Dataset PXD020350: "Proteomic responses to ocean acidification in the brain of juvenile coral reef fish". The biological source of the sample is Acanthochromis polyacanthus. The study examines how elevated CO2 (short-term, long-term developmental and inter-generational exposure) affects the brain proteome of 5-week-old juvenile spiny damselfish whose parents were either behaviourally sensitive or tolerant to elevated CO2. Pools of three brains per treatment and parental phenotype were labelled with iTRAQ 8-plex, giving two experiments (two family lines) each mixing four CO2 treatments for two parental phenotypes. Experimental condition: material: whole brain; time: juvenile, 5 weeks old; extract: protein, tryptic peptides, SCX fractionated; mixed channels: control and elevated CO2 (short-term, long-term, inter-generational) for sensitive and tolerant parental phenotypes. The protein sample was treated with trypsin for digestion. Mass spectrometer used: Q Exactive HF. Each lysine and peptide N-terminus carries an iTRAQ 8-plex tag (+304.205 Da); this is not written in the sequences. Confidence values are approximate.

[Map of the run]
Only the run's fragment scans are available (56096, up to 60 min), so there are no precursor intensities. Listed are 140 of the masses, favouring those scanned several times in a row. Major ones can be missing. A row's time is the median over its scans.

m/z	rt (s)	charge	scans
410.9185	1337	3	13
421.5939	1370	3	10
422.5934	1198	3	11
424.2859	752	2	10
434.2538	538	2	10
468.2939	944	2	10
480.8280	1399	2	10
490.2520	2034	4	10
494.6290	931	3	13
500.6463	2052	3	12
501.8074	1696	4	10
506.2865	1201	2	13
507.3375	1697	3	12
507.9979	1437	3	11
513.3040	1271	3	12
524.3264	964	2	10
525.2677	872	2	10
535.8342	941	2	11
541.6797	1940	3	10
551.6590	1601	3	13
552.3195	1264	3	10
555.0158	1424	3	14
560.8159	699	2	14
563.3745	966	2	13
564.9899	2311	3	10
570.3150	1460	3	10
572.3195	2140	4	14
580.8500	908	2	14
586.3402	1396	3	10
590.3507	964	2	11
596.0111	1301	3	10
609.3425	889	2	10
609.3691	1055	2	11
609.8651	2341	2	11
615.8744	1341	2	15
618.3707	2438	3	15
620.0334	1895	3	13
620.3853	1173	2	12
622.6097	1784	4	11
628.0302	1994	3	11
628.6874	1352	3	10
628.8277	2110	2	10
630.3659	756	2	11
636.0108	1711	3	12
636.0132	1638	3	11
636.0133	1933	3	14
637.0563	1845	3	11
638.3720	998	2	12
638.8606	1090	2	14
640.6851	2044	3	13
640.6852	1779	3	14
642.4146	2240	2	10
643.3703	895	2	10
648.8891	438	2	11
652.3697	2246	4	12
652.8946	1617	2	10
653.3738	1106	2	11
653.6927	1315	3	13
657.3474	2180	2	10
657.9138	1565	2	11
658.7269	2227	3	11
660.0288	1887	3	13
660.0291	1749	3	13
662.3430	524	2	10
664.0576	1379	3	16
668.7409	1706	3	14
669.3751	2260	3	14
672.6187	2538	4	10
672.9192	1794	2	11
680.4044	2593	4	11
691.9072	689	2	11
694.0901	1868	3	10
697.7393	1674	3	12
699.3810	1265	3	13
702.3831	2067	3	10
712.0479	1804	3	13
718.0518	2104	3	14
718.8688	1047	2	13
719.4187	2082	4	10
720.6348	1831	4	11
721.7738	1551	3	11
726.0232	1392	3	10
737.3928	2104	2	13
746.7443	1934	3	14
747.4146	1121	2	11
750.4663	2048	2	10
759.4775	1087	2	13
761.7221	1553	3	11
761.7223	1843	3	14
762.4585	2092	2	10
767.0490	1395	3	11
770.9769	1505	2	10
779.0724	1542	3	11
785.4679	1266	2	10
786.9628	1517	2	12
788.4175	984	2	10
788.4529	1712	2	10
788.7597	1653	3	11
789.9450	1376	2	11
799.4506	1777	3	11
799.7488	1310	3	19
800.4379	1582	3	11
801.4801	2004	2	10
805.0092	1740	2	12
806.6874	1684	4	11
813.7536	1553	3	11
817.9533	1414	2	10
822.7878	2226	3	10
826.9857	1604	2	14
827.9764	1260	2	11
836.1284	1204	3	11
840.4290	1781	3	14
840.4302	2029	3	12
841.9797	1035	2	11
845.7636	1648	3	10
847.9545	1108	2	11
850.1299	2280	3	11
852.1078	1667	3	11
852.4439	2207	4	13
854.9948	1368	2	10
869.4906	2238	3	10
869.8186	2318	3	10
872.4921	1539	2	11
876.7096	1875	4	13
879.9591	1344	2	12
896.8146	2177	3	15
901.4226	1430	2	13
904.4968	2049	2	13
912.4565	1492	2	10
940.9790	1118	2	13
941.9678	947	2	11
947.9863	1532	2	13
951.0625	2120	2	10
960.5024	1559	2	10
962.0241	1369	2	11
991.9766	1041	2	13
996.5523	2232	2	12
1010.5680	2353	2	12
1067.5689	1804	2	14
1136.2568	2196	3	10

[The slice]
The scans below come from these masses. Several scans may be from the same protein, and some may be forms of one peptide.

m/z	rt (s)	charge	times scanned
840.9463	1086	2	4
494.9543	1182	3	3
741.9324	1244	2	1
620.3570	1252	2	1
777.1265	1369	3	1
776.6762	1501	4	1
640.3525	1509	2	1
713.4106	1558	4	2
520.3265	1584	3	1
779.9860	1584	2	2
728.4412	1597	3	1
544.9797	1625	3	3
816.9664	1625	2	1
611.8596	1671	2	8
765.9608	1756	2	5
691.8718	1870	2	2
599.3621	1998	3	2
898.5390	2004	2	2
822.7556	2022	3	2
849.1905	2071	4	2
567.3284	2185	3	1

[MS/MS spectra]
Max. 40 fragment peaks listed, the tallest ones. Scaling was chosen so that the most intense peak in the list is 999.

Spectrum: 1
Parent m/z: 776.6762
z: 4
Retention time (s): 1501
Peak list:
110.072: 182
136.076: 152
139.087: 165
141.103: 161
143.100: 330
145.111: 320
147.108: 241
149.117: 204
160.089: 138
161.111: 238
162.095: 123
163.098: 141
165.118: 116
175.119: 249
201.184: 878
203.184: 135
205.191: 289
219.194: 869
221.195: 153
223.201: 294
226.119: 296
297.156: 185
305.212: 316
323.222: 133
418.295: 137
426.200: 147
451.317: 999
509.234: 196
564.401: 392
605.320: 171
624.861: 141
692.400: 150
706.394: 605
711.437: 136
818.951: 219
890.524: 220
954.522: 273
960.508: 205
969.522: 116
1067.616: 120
Peptide candidates:
1. GQDKGPGYPQAETVLGDAM(ox)LK - firm
What each peak is: y1 at 451.32; y2 at 564.40; y3 at 711.44; y6 at 954.52; y7 at 1067.62; b3 at 605.32; b7++ at 624.86; b8++ at 706.39; b10++ at 818.95; y6-CH4SO at 890.52; b13-H2O++ at 960.51; PQA internal at 297.16; PQAE internal at 426.20; Y immonium at 136.08; whole tag at 305.21

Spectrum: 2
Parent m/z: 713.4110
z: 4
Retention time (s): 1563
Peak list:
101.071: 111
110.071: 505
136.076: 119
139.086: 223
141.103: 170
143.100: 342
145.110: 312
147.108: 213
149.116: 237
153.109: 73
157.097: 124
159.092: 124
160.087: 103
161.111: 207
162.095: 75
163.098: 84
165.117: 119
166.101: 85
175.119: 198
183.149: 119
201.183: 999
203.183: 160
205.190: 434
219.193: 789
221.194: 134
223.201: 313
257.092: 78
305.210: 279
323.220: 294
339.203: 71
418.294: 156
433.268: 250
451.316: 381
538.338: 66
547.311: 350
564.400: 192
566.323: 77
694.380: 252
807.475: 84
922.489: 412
Peptide candidates:
1. QNFIDPLQNLHDKDLK - good
What each peak is: y1 at 451.32; y2 at 564.40; b1 at 433.27; b2 at 547.31; b3 at 694.38; b5 at 922.49; PLQ internal at 339.20; PLQNL internal at 566.32; Q immonium at 101.07; H immonium at 110.07; whole tag at 305.21

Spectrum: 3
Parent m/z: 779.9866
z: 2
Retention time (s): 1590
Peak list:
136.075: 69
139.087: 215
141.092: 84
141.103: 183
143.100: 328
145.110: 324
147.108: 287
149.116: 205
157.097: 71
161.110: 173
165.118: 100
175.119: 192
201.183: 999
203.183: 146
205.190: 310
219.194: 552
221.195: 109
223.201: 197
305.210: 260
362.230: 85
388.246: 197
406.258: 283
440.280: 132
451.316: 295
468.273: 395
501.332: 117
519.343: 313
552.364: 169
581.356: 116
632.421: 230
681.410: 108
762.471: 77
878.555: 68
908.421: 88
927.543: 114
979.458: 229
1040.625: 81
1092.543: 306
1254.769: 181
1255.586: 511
Peptide candidates:
1. TIIFVETK - firm
What each peak is: y1 at 451.32; y2 at 552.36; y3 at 681.41; y5 at 927.54; y6 at 1040.63; b1 at 406.26; b2 at 519.34; b3 at 632.42; b5 at 878.56; y4-H2O at 762.47; b2-H2O at 501.33; whole tag at 305.21

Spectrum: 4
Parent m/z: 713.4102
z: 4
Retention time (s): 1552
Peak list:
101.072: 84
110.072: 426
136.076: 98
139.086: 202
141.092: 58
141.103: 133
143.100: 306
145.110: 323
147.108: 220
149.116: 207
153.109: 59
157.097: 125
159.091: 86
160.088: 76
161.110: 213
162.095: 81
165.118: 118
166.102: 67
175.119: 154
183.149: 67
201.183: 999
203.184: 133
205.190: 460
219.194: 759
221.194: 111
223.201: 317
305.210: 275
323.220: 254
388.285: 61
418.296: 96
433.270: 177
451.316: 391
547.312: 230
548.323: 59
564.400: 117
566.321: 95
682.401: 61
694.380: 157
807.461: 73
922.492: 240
Same precursor as scan 2 and at about the same time. Recurring here: that scan's b1, b2, b3, b5, y1 and y2.
Peptide candidates:
1. QNFIDPLQNLHDKDLK - firm
What each peak is: y1 at 451.32; y2 at 564.40; b1 at 433.27; b2 at 547.31; b3 at 694.38; b4 at 807.46; b5 at 922.49; Q immonium at 101.07; H immonium at 110.07; whole tag at 305.21

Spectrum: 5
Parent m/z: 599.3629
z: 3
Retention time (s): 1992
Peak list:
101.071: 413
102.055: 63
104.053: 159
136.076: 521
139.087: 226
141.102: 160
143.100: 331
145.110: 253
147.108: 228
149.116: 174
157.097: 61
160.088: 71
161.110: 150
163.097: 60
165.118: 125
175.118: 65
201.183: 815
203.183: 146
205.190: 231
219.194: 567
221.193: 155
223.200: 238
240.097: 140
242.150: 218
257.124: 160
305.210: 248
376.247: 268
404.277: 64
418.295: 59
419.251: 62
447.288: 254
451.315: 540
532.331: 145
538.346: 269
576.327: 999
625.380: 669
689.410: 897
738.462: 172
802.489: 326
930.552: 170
Peptide candidates:
1. AAEILQQLSSK - firm
What each peak is: y1 at 451.32; y2 at 538.35; y3 at 625.38; y4 at 738.46; b1 at 376.25; b2 at 447.29; b3 at 576.33; b4 at 689.41; b5 at 802.49; b6 at 930.55; LQ internal at 242.15; QQ internal at 257.12; Q immonium at 101.07; E immonium at 102.06; whole tag at 305.21

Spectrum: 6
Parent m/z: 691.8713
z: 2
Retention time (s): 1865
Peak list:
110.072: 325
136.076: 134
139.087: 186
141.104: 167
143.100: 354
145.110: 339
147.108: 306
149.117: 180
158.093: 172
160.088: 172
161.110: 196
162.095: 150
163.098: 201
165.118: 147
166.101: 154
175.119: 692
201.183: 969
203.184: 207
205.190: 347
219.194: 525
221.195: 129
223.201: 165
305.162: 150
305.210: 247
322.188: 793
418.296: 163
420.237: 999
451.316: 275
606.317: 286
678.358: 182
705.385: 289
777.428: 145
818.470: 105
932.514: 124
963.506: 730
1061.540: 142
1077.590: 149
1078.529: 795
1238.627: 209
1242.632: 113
Peptide candidates:
1. DWVLNEFR - firm
What each peak is: y1 at 175.12; y2 at 322.19; y5 at 678.36; y6 at 777.43; y7 at 963.51; b1 at 420.24; b2 at 606.32; b3 at 705.39; b4 at 818.47; b5 at 932.51; b6 at 1061.54; y1-NH3 at 158.09; y2-NH3 at 305.16; whole tag at 305.21

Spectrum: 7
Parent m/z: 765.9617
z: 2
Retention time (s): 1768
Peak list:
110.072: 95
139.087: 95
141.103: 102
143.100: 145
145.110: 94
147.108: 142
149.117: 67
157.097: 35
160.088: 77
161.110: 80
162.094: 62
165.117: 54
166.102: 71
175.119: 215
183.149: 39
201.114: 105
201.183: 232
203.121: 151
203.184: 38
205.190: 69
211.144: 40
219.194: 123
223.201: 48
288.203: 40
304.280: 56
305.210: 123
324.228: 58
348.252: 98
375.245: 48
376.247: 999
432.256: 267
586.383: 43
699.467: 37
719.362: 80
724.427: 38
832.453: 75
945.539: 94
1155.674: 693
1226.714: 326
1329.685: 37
Peptide candidates:
1. APILIATDVASR - firm
What each peak is: y1 at 175.12; y4 at 432.26; y7 at 719.36; y8 at 832.45; y9 at 945.54; y11 at 1155.67; b1 at 376.25; b3 at 586.38; b4 at 699.47; a1 at 348.25; PI-CO internal at 183.15; PI internal at 211.14; PIL internal at 324.23; whole tag at 305.21

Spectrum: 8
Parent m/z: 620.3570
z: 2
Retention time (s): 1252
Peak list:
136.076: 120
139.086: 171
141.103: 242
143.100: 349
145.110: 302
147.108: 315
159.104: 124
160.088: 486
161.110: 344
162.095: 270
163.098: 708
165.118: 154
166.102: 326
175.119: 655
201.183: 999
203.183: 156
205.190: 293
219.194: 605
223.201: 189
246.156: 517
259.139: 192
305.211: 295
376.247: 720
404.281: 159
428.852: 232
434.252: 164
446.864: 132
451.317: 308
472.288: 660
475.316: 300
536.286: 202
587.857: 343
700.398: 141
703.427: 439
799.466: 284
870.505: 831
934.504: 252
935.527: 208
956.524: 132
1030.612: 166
Peptide candidates:
1. AVLDIM(ox)TR with an M+1 precursor - firm
What each peak is: y1 at 175.12; y4 at 536.29; b1 at 376.25; b2 at 475.32; b4 at 703.43; y2-NH3 at 259.14; y4-CH4SO at 472.29; y6-CH4SO at 700.40; y7-CH4SO at 799.47; precursor-CH4SO++ at 587.86; whole tag at 305.21

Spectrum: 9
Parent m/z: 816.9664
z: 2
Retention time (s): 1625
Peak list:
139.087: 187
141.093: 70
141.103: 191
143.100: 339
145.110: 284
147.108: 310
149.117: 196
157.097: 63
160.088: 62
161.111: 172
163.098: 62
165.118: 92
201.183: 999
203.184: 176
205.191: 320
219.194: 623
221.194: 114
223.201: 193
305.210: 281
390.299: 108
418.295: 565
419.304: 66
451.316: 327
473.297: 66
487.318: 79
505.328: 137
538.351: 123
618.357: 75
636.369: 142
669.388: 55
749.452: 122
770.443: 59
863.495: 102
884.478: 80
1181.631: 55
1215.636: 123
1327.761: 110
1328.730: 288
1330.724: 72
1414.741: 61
Peptide candidates:
1. LSMINTMSK - fair
2. LSMLNTMSK - speculative
Leucine and isoleucine cannot be told apart here.
What each peak is, taking the likeliest candidate: y1 at 451.32; y2 at 538.35; y3 at 669.39; y4 at 770.44; y5 at 884.48; y8 at 1215.64; b1 at 418.30; b2 at 505.33; b3 at 636.37; b4 at 749.45; b5 at 863.50; b2-H2O at 487.32; b3-H2O at 618.36; a1 at 390.30; whole tag at 305.21

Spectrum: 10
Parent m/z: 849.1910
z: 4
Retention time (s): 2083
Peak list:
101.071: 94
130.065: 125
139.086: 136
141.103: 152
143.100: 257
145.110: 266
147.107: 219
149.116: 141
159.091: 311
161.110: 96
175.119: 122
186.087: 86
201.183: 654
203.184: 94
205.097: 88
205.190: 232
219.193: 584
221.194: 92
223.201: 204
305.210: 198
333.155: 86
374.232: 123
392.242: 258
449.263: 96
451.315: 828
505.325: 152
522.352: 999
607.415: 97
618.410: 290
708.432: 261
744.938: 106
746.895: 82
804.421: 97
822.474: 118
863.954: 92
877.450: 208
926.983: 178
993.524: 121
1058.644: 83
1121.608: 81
Peptide candidates: unidentified

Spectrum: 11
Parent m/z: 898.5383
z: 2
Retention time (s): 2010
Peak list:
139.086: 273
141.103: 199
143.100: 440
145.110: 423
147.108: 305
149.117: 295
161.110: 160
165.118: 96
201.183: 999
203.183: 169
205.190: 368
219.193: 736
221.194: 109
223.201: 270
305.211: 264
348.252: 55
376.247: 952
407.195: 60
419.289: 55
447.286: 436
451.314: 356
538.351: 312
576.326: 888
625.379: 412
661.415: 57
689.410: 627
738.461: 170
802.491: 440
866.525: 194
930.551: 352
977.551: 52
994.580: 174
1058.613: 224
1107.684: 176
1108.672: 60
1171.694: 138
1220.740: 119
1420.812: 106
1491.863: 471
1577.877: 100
Same neutral mass as scan 5, in a different charge state and at about the same time. The peaks in common include scan 5's b3, b4, b5, b6, y1, y2, y3 and y4.
Peptide candidates:
1. AAEILQQLSSK - firm
What each peak is: y1 at 451.31; y2 at 538.35; y3 at 625.38; y4 at 738.46; y5 at 866.53; y6 at 994.58; y7 at 1107.68; y8 at 1220.74; y10 at 1420.81; b1 at 376.25; b2 at 447.29; b3 at 576.33; b4 at 689.41; b5 at 802.49; b6 at 930.55; b7 at 1058.61; b8 at 1171.69; y6-NH3 at 977.55; a1 at 348.25; a2 at 419.29; a4 at 661.42; whole tag at 305.21

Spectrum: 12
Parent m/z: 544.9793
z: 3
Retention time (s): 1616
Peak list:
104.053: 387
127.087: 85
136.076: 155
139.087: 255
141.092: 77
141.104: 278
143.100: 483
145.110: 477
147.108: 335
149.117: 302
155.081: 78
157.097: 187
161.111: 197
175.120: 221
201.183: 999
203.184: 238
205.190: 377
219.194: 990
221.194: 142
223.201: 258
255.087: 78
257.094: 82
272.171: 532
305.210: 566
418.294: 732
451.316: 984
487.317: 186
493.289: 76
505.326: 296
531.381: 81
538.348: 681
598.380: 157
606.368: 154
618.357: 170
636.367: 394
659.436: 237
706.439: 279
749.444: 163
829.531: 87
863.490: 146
Peptide candidates:
1. LSMINTMSK - fair
2. LSMLNTMSK - speculative
Leucine and isoleucine cannot be told apart here.
What each peak is, taking the likeliest candidate: y1 at 451.32; y2 at 538.35; b1 at 418.29; b2 at 505.33; b3 at 636.37; b4 at 749.44; b5 at 863.49; b2-H2O at 487.32; b3-H2O at 618.36; M immonium at 104.05; whole tag at 305.21

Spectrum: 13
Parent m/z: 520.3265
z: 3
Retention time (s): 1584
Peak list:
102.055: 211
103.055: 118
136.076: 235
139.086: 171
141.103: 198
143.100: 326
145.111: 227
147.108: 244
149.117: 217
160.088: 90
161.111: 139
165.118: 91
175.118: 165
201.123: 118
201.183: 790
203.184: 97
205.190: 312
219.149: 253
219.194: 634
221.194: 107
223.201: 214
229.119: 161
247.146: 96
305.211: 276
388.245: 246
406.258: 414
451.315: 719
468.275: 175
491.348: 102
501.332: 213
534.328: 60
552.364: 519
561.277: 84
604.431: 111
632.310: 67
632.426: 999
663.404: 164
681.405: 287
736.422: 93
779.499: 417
Same neutral mass as scan 3, in a different charge state and at about the same time. Shared peaks include that scan's b1, b3, y1, y2 and y3.
Peptide candidates:
1. TIIFVETK - firm
What each peak is: y1 at 451.32; y2 at 552.36; y3 at 681.41; b1 at 406.26; b3 at 632.43; b4 at 779.50; b2-H2O at 501.33; a2 at 491.35; a3 at 604.43; E immonium at 102.06; whole tag at 305.21

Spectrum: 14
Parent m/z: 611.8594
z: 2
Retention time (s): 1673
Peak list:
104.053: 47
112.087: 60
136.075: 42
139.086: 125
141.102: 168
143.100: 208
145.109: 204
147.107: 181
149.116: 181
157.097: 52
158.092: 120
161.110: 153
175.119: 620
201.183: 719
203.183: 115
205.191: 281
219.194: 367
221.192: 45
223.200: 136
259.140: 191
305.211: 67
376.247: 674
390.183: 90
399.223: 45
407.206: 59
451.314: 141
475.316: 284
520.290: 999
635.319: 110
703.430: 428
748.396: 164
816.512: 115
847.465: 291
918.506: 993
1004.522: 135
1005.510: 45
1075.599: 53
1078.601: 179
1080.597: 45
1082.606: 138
Peptide candidates:
1. AVLDIMTR - firm
What each peak is: y1 at 175.12; y3 at 407.21; y4 at 520.29; y5 at 635.32; y6 at 748.40; y7 at 847.47; b1 at 376.25; b2 at 475.32; b4 at 703.43; b5 at 816.51; y1-NH3 at 158.09; y2-NH3 at 259.14; y3-NH3 at 390.18; M immonium at 104.05; R-NH3 immonium at 112.09; whole tag at 305.21

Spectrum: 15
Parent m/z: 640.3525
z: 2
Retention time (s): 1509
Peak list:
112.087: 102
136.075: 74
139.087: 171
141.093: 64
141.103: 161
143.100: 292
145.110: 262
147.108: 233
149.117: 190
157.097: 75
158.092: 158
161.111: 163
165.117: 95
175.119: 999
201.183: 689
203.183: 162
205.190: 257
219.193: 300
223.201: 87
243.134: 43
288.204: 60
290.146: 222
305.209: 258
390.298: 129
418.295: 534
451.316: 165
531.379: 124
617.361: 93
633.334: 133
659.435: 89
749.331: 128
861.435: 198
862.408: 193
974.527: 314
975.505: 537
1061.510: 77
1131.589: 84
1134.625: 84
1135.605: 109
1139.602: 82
Peptide candidates:
1. LIQMAEDR - tentative
2. LLQMAEDR - tentative
Leucine and isoleucine cannot be told apart here.
What each peak is, taking the likeliest candidate: y1 at 175.12; y2 at 290.15; y6 at 749.33; y7 at 862.41; b1 at 418.30; b2 at 531.38; b3 at 659.44; y1-NH3 at 158.09; a1 at 390.30; R-NH3 immonium at 112.09

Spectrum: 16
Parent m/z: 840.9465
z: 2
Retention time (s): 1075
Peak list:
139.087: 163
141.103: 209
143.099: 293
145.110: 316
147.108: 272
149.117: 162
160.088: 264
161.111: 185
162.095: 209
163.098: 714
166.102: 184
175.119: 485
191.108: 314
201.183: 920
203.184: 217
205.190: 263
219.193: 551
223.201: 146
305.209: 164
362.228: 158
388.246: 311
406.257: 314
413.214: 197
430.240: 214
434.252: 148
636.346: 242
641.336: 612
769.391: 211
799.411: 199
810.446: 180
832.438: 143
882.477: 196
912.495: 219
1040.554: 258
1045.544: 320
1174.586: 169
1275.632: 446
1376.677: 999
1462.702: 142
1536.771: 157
Peptide candidates:
1. TTEYLQPNPASR - firm
What each peak is: y1 at 175.12; y4 at 430.24; y6 at 641.34; y7 at 769.39; y8 at 882.48; y9 at 1045.54; y10 at 1174.59; y11 at 1275.63; b1 at 406.26; b3 at 636.35; b4 at 799.41; b5 at 912.50; b6 at 1040.55; y4-NH3 at 413.21; precursor-NH3++ at 832.44

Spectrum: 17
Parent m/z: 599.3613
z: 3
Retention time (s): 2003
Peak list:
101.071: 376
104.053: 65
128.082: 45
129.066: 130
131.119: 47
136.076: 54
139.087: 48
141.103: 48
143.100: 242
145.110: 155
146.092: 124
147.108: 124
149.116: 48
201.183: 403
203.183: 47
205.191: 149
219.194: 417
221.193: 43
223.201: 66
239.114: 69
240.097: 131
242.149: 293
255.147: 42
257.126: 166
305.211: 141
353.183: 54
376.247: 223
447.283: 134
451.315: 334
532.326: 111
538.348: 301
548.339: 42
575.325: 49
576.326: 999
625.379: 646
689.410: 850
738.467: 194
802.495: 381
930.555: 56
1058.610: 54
Same neutral mass as scan 11, at another charge and at about the same time. The peaks in common include scan 11's b4, b5, b6, b7, y1, y2, y3 and y4.
Peptide candidates:
1. AAEILQQLSSK - firm
What each peak is: y1 at 451.32; y2 at 538.35; y3 at 625.38; y4 at 738.47; b1 at 376.25; b2 at 447.28; b3 at 576.33; b4 at 689.41; b5 at 802.50; b6 at 930.56; b7 at 1058.61; LQ internal at 242.15; Q immonium at 101.07; whole tag at 305.21

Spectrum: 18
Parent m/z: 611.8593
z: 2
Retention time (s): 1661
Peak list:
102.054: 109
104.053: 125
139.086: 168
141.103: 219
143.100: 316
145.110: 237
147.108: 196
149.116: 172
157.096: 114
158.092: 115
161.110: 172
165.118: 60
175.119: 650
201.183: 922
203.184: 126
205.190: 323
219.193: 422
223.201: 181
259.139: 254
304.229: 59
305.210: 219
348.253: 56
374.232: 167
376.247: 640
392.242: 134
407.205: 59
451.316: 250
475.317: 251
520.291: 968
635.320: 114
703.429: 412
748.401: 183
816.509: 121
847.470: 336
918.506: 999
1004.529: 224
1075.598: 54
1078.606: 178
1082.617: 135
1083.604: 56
The same precursor as scan 14 and at about the same time. Shared peaks include scan 14's b4, b5, y1, y3, y4, y5, y6 and y7.
Peptide candidates:
1. AVLDIMTR - firm
What each peak is: y1 at 175.12; y3 at 407.21; y4 at 520.29; y5 at 635.32; y6 at 748.40; y7 at 847.47; b1 at 376.25; b2 at 475.32; b4 at 703.43; b5 at 816.51; y1-NH3 at 158.09; y2-NH3 at 259.14; a1 at 348.25; M immonium at 104.05; whole tag at 305.21

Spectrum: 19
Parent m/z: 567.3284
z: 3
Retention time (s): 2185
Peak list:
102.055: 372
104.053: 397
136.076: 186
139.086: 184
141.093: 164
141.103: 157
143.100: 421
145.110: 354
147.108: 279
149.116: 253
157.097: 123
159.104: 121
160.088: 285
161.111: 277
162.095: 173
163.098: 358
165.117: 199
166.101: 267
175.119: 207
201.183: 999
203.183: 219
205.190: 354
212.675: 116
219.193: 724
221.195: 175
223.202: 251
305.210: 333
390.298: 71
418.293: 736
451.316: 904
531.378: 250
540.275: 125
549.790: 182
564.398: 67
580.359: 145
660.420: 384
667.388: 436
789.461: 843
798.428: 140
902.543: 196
Peptide candidates:
1. LLEEIMSEK - firm
What each peak is: y1 at 451.32; y2 at 580.36; y3 at 667.39; y4 at 798.43; b1 at 418.29; b2 at 531.38; b3 at 660.42; b4 at 789.46; b5 at 902.54; a1 at 390.30; E immonium at 102.06; M immonium at 104.05; whole tag at 305.21

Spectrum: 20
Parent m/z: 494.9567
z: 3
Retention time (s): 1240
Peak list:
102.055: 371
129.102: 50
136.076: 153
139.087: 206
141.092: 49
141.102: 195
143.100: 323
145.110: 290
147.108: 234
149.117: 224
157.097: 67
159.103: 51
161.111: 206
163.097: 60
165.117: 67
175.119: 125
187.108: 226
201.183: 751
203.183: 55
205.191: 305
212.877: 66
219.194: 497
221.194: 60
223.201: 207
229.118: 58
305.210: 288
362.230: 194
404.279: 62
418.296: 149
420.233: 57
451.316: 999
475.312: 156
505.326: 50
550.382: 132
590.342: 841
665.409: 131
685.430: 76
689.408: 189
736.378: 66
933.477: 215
Peptide candidates:
1. GLDVEDVK - firm
What each peak is: y1 at 451.32; y2 at 550.38; y3 at 665.41; b1 at 362.23; b2 at 475.31; b3 at 590.34; b4 at 689.41; b6 at 933.48; E immonium at 102.06; whole tag at 305.21

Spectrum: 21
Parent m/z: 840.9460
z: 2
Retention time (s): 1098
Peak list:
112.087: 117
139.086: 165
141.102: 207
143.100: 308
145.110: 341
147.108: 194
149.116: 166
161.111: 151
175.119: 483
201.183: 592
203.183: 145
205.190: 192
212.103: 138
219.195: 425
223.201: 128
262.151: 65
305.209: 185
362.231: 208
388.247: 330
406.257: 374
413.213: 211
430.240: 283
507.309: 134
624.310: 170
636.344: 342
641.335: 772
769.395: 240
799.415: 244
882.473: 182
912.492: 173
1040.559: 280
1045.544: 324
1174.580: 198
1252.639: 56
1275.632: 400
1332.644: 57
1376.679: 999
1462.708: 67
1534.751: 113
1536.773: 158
Same precursor as scan 16 and at about the same time. Recurring here: that scan's y1, y4, y6, y7, y8, y9, y10 and y11.
Peptide candidates:
1. TTEYLQPNPASR - firm
What each peak is: y1 at 175.12; y2 at 262.15; y4 at 430.24; y6 at 641.34; y7 at 769.40; y8 at 882.47; y9 at 1045.54; y10 at 1174.58; y11 at 1275.63; b1 at 406.26; b2 at 507.31; b3 at 636.34; b4 at 799.42; b5 at 912.49; b6 at 1040.56; y4-NH3 at 413.21; y6-NH3 at 624.31; PN internal at 212.10; R-NH3 immonium at 112.09

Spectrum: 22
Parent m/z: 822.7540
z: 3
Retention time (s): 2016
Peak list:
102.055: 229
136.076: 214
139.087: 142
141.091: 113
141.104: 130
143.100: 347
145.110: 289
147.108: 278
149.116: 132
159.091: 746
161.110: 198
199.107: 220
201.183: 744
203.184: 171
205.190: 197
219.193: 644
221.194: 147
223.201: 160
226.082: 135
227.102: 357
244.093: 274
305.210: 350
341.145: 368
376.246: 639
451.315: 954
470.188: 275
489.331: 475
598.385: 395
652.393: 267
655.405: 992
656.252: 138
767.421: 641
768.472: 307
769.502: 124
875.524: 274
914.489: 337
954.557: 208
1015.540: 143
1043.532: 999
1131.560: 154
Peptide candidates:
1. ALYDFEPENEGELGFK - good
What each peak is: y1 at 451.32; y2 at 598.39; y3 at 655.41; y6 at 954.56; b1 at 376.25; b2 at 489.33; b3 at 652.39; b4 at 767.42; b5 at 914.49; b6 at 1043.53; a6 at 1015.54; EP-CO internal at 199.11; EN-H2O internal at 226.08; EP internal at 227.10; EN internal at 244.09; PEN internal at 341.15; EPEN internal at 470.19; PENEGE internal at 656.25; E immonium at 102.06; Y immonium at 136.08; whole tag at 305.21

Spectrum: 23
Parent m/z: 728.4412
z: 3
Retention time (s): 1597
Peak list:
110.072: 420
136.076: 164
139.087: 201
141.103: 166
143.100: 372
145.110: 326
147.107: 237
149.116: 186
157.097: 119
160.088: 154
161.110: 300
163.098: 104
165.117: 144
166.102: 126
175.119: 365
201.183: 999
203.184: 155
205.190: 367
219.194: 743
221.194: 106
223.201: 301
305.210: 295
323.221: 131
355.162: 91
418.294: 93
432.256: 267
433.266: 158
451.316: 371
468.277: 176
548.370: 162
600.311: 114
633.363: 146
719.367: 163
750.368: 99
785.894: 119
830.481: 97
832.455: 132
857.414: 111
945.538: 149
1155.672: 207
Against scan 7, this peptide measures about 652.39 Da heavier. Shared peaks include scan 7's y1, y4, y7, y8, y9 and y11.
Peptide candidates:
1. YGKAPILIATDVASR - firm
What each peak is: y1 at 175.12; y4 at 432.26; y7 at 719.37; y8 at 832.46; y9 at 945.54; y11 at 1155.67; b1 at 468.28; Y immonium at 136.08; whole tag at 305.21

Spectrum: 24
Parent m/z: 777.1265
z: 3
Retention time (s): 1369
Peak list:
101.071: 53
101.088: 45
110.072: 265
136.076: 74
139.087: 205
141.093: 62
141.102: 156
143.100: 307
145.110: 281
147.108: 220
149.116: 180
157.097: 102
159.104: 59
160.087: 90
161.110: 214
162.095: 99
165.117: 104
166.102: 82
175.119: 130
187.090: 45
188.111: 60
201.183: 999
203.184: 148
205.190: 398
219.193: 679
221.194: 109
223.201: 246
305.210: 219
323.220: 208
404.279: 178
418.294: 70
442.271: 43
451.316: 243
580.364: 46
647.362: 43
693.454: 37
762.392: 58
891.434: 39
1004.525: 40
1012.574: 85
Peptide candidates:
1. VQDDEIKQALEK with an M+1 precursor - good
What each peak is: y1 at 451.32; y2 at 580.36; y3 at 693.45; b1 at 404.28; b3 at 647.36; b4 at 762.39; b5 at 891.43; b6 at 1004.53; Q immonium at 101.07; whole tag at 305.21

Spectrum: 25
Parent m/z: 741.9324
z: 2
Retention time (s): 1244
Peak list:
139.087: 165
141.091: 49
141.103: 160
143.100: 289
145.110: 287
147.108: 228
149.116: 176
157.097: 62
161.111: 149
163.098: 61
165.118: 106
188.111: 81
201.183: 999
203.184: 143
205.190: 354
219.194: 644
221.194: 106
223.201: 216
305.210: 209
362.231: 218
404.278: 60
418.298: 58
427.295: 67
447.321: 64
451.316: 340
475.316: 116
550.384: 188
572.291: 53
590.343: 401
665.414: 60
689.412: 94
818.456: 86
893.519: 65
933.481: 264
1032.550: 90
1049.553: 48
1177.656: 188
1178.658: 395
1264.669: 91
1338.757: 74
Same neutral mass as scan 20, at another charge and at about the same time. Recurring here: scan 20's b1, b2, b3, b4, b6, y1, y2 and y3.
Peptide candidates:
1. GLDVEDVK - firm
What each peak is: y1 at 451.32; y2 at 550.38; y3 at 665.41; y5 at 893.52; b1 at 362.23; b2 at 475.32; b3 at 590.34; b4 at 689.41; b5 at 818.46; b6 at 933.48; b7 at 1032.55; a2 at 447.32; whole tag at 305.21

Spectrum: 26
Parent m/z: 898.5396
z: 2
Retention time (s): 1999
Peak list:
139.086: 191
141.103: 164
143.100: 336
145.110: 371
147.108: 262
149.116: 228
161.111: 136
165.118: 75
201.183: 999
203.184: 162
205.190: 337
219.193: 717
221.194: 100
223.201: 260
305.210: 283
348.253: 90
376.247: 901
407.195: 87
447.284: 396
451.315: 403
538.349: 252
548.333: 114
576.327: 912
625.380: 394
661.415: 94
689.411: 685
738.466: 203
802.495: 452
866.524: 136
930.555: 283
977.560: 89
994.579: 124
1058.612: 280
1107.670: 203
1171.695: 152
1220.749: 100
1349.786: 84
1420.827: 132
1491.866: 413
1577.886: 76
The same neutral mass as scan 5, at another charge and at about the same time. Recurring here: scan 5's b3, b4, b5, b6, y1, y2, y3 and y4.
Peptide candidates:
1. AAEILQQLSSK - firm
What each peak is: y1 at 451.32; y2 at 538.35; y3 at 625.38; y4 at 738.47; y5 at 866.52; y6 at 994.58; y7 at 1107.67; y8 at 1220.75; y9 at 1349.79; y10 at 1420.83; b1 at 376.25; b2 at 447.28; b3 at 576.33; b4 at 689.41; b5 at 802.50; b6 at 930.56; b7 at 1058.61; b8 at 1171.70; y6-NH3 at 977.56; a1 at 348.25; a3 at 548.33; a4 at 661.42; whole tag at 305.21

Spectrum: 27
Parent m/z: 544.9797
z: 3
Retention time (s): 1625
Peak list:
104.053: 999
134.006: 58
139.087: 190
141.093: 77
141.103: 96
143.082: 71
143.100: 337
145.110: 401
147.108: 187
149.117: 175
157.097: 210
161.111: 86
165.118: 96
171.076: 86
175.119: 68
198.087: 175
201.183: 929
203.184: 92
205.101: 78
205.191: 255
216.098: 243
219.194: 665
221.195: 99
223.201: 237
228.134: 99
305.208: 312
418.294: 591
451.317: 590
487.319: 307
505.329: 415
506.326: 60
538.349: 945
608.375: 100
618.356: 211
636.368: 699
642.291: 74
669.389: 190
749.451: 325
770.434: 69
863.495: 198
Peptide candidates:
1. LSMINTMSK - fair
2. LSMLNTMSK - speculative
Leucine and isoleucine cannot be told apart here.
What each peak is, taking the likeliest candidate: y1 at 451.32; y2 at 538.35; y3 at 669.39; y4 at 770.43; b1 at 418.29; b2 at 505.33; b3 at 636.37; b4 at 749.45; b5 at 863.50; b2-H2O at 487.32; b3-H2O at 618.36; a3 at 608.38; NT-H2O internal at 198.09; NT internal at 216.10; IN internal at 228.13; M immonium at 104.05

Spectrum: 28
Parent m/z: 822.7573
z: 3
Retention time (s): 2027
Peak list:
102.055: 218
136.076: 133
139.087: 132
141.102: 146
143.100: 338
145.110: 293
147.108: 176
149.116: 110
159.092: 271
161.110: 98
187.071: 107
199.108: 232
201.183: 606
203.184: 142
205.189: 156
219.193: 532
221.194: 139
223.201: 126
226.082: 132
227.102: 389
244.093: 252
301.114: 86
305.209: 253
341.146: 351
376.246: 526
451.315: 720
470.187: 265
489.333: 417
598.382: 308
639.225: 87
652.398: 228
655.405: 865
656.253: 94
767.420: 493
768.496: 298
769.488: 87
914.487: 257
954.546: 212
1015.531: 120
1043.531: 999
Same precursor as scan 22 and at about the same time. Shared peaks include that scan's b3, b4, b5, b6, y1, y2, y3 and y6.
Peptide candidates:
1. ALYDFEPENEGELGFK - firm
What each peak is: y1 at 451.32; y2 at 598.38; y3 at 655.41; y4 at 768.50; y6 at 954.55; b1 at 376.25; b2 at 489.33; b3 at 652.40; b4 at 767.42; b5 at 914.49; b6 at 1043.53; a6 at 1015.53; EG internal at 187.07; EP-CO internal at 199.11; EN-H2O internal at 226.08; EP internal at 227.10; EN internal at 244.09; NEG internal at 301.11; PEN internal at 341.15; EPEN internal at 470.19; PENEGE internal at 656.25; E immonium at 102.06; Y immonium at 136.08; whole tag at 305.21

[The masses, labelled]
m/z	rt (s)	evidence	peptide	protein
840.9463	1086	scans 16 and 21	TTEYLQPNPASR	Endophilin-A1-like (A0A3Q1GQP9)
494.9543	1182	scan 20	GLDVEDVK	RNA helicase (A0A3Q1FH82)
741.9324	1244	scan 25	GLDVEDVK	RNA helicase (A0A3Q1FH82)
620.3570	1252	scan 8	AVLDIM(ox)TR with an M+1 precursor	Endophilin-A1-like (A0A3Q1GQP9)
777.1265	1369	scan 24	VQDDEIKQALEK with an M+1 precursor	Endophilin-A1-like (A0A3Q1GQP9)
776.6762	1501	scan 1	GQDKGPGYPQAETVLGDAM(ox)LK	Endophilin-A1-like (A0A3Q1GQP9)
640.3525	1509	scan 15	LIQMAEDR (I or L uncertain)	RNA helicase (A0A3Q1FH82)
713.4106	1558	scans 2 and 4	QNFIDPLQNLHDKDLK	Endophilin-A1-like (A0A3Q1GQP9)
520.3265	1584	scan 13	TIIFVETK	RNA helicase (A0A3Q1FH82)
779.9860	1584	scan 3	TIIFVETK	RNA helicase (A0A3Q1FH82)
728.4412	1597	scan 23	YGKAPILIATDVASR	RNA helicase (A0A3Q1FH82)
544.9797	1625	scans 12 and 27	LSMINTMSK (I or L uncertain)	Endophilin-A1-like (A0A3Q1GQP9)
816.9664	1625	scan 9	LSMINTMSK (I or L uncertain)	Endophilin-A1-like (A0A3Q1GQP9)
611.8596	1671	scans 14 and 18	AVLDIMTR	Endophilin-A1-like (A0A3Q1GQP9)
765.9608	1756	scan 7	APILIATDVASR	RNA helicase (A0A3Q1FH82)
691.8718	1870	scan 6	DWVLNEFR	RNA helicase (A0A3Q1FH82)
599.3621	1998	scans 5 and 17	AAEILQQLSSK	Endophilin-A1-like (A0A3Q1GQP9)
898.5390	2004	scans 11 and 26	AAEILQQLSSK	Endophilin-A1-like (A0A3Q1GQP9)
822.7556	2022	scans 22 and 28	ALYDFEPENEGELGFK	Endophilin-A1-like (A0A3Q1GQP9)
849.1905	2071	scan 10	unknown	-
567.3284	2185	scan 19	LLEEIMSEK	RNA helicase (A0A3Q1FH82)

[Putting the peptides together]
- Scans 1, 2, 4, 5, 8, 9, 11, 12, 14, 16, 17, 18, 21, 22, 24, 26, 27 and 28: 8 peptides of Endophilin-A1-like (A0A3Q1GQP9). These scans cover residues 46-65, 68-76, 79-99, 137-152, 178-189, 229-239 and 296-311 of its 351 residues.
- Scans 3, 6, 7, 13, 15, 19, 20, 23 and 25: 7 peptides of RNA helicase (A0A3Q1FH82). These scans cover residues 336-344, 348-355, 385-415 and 475-482 of its 635 residues.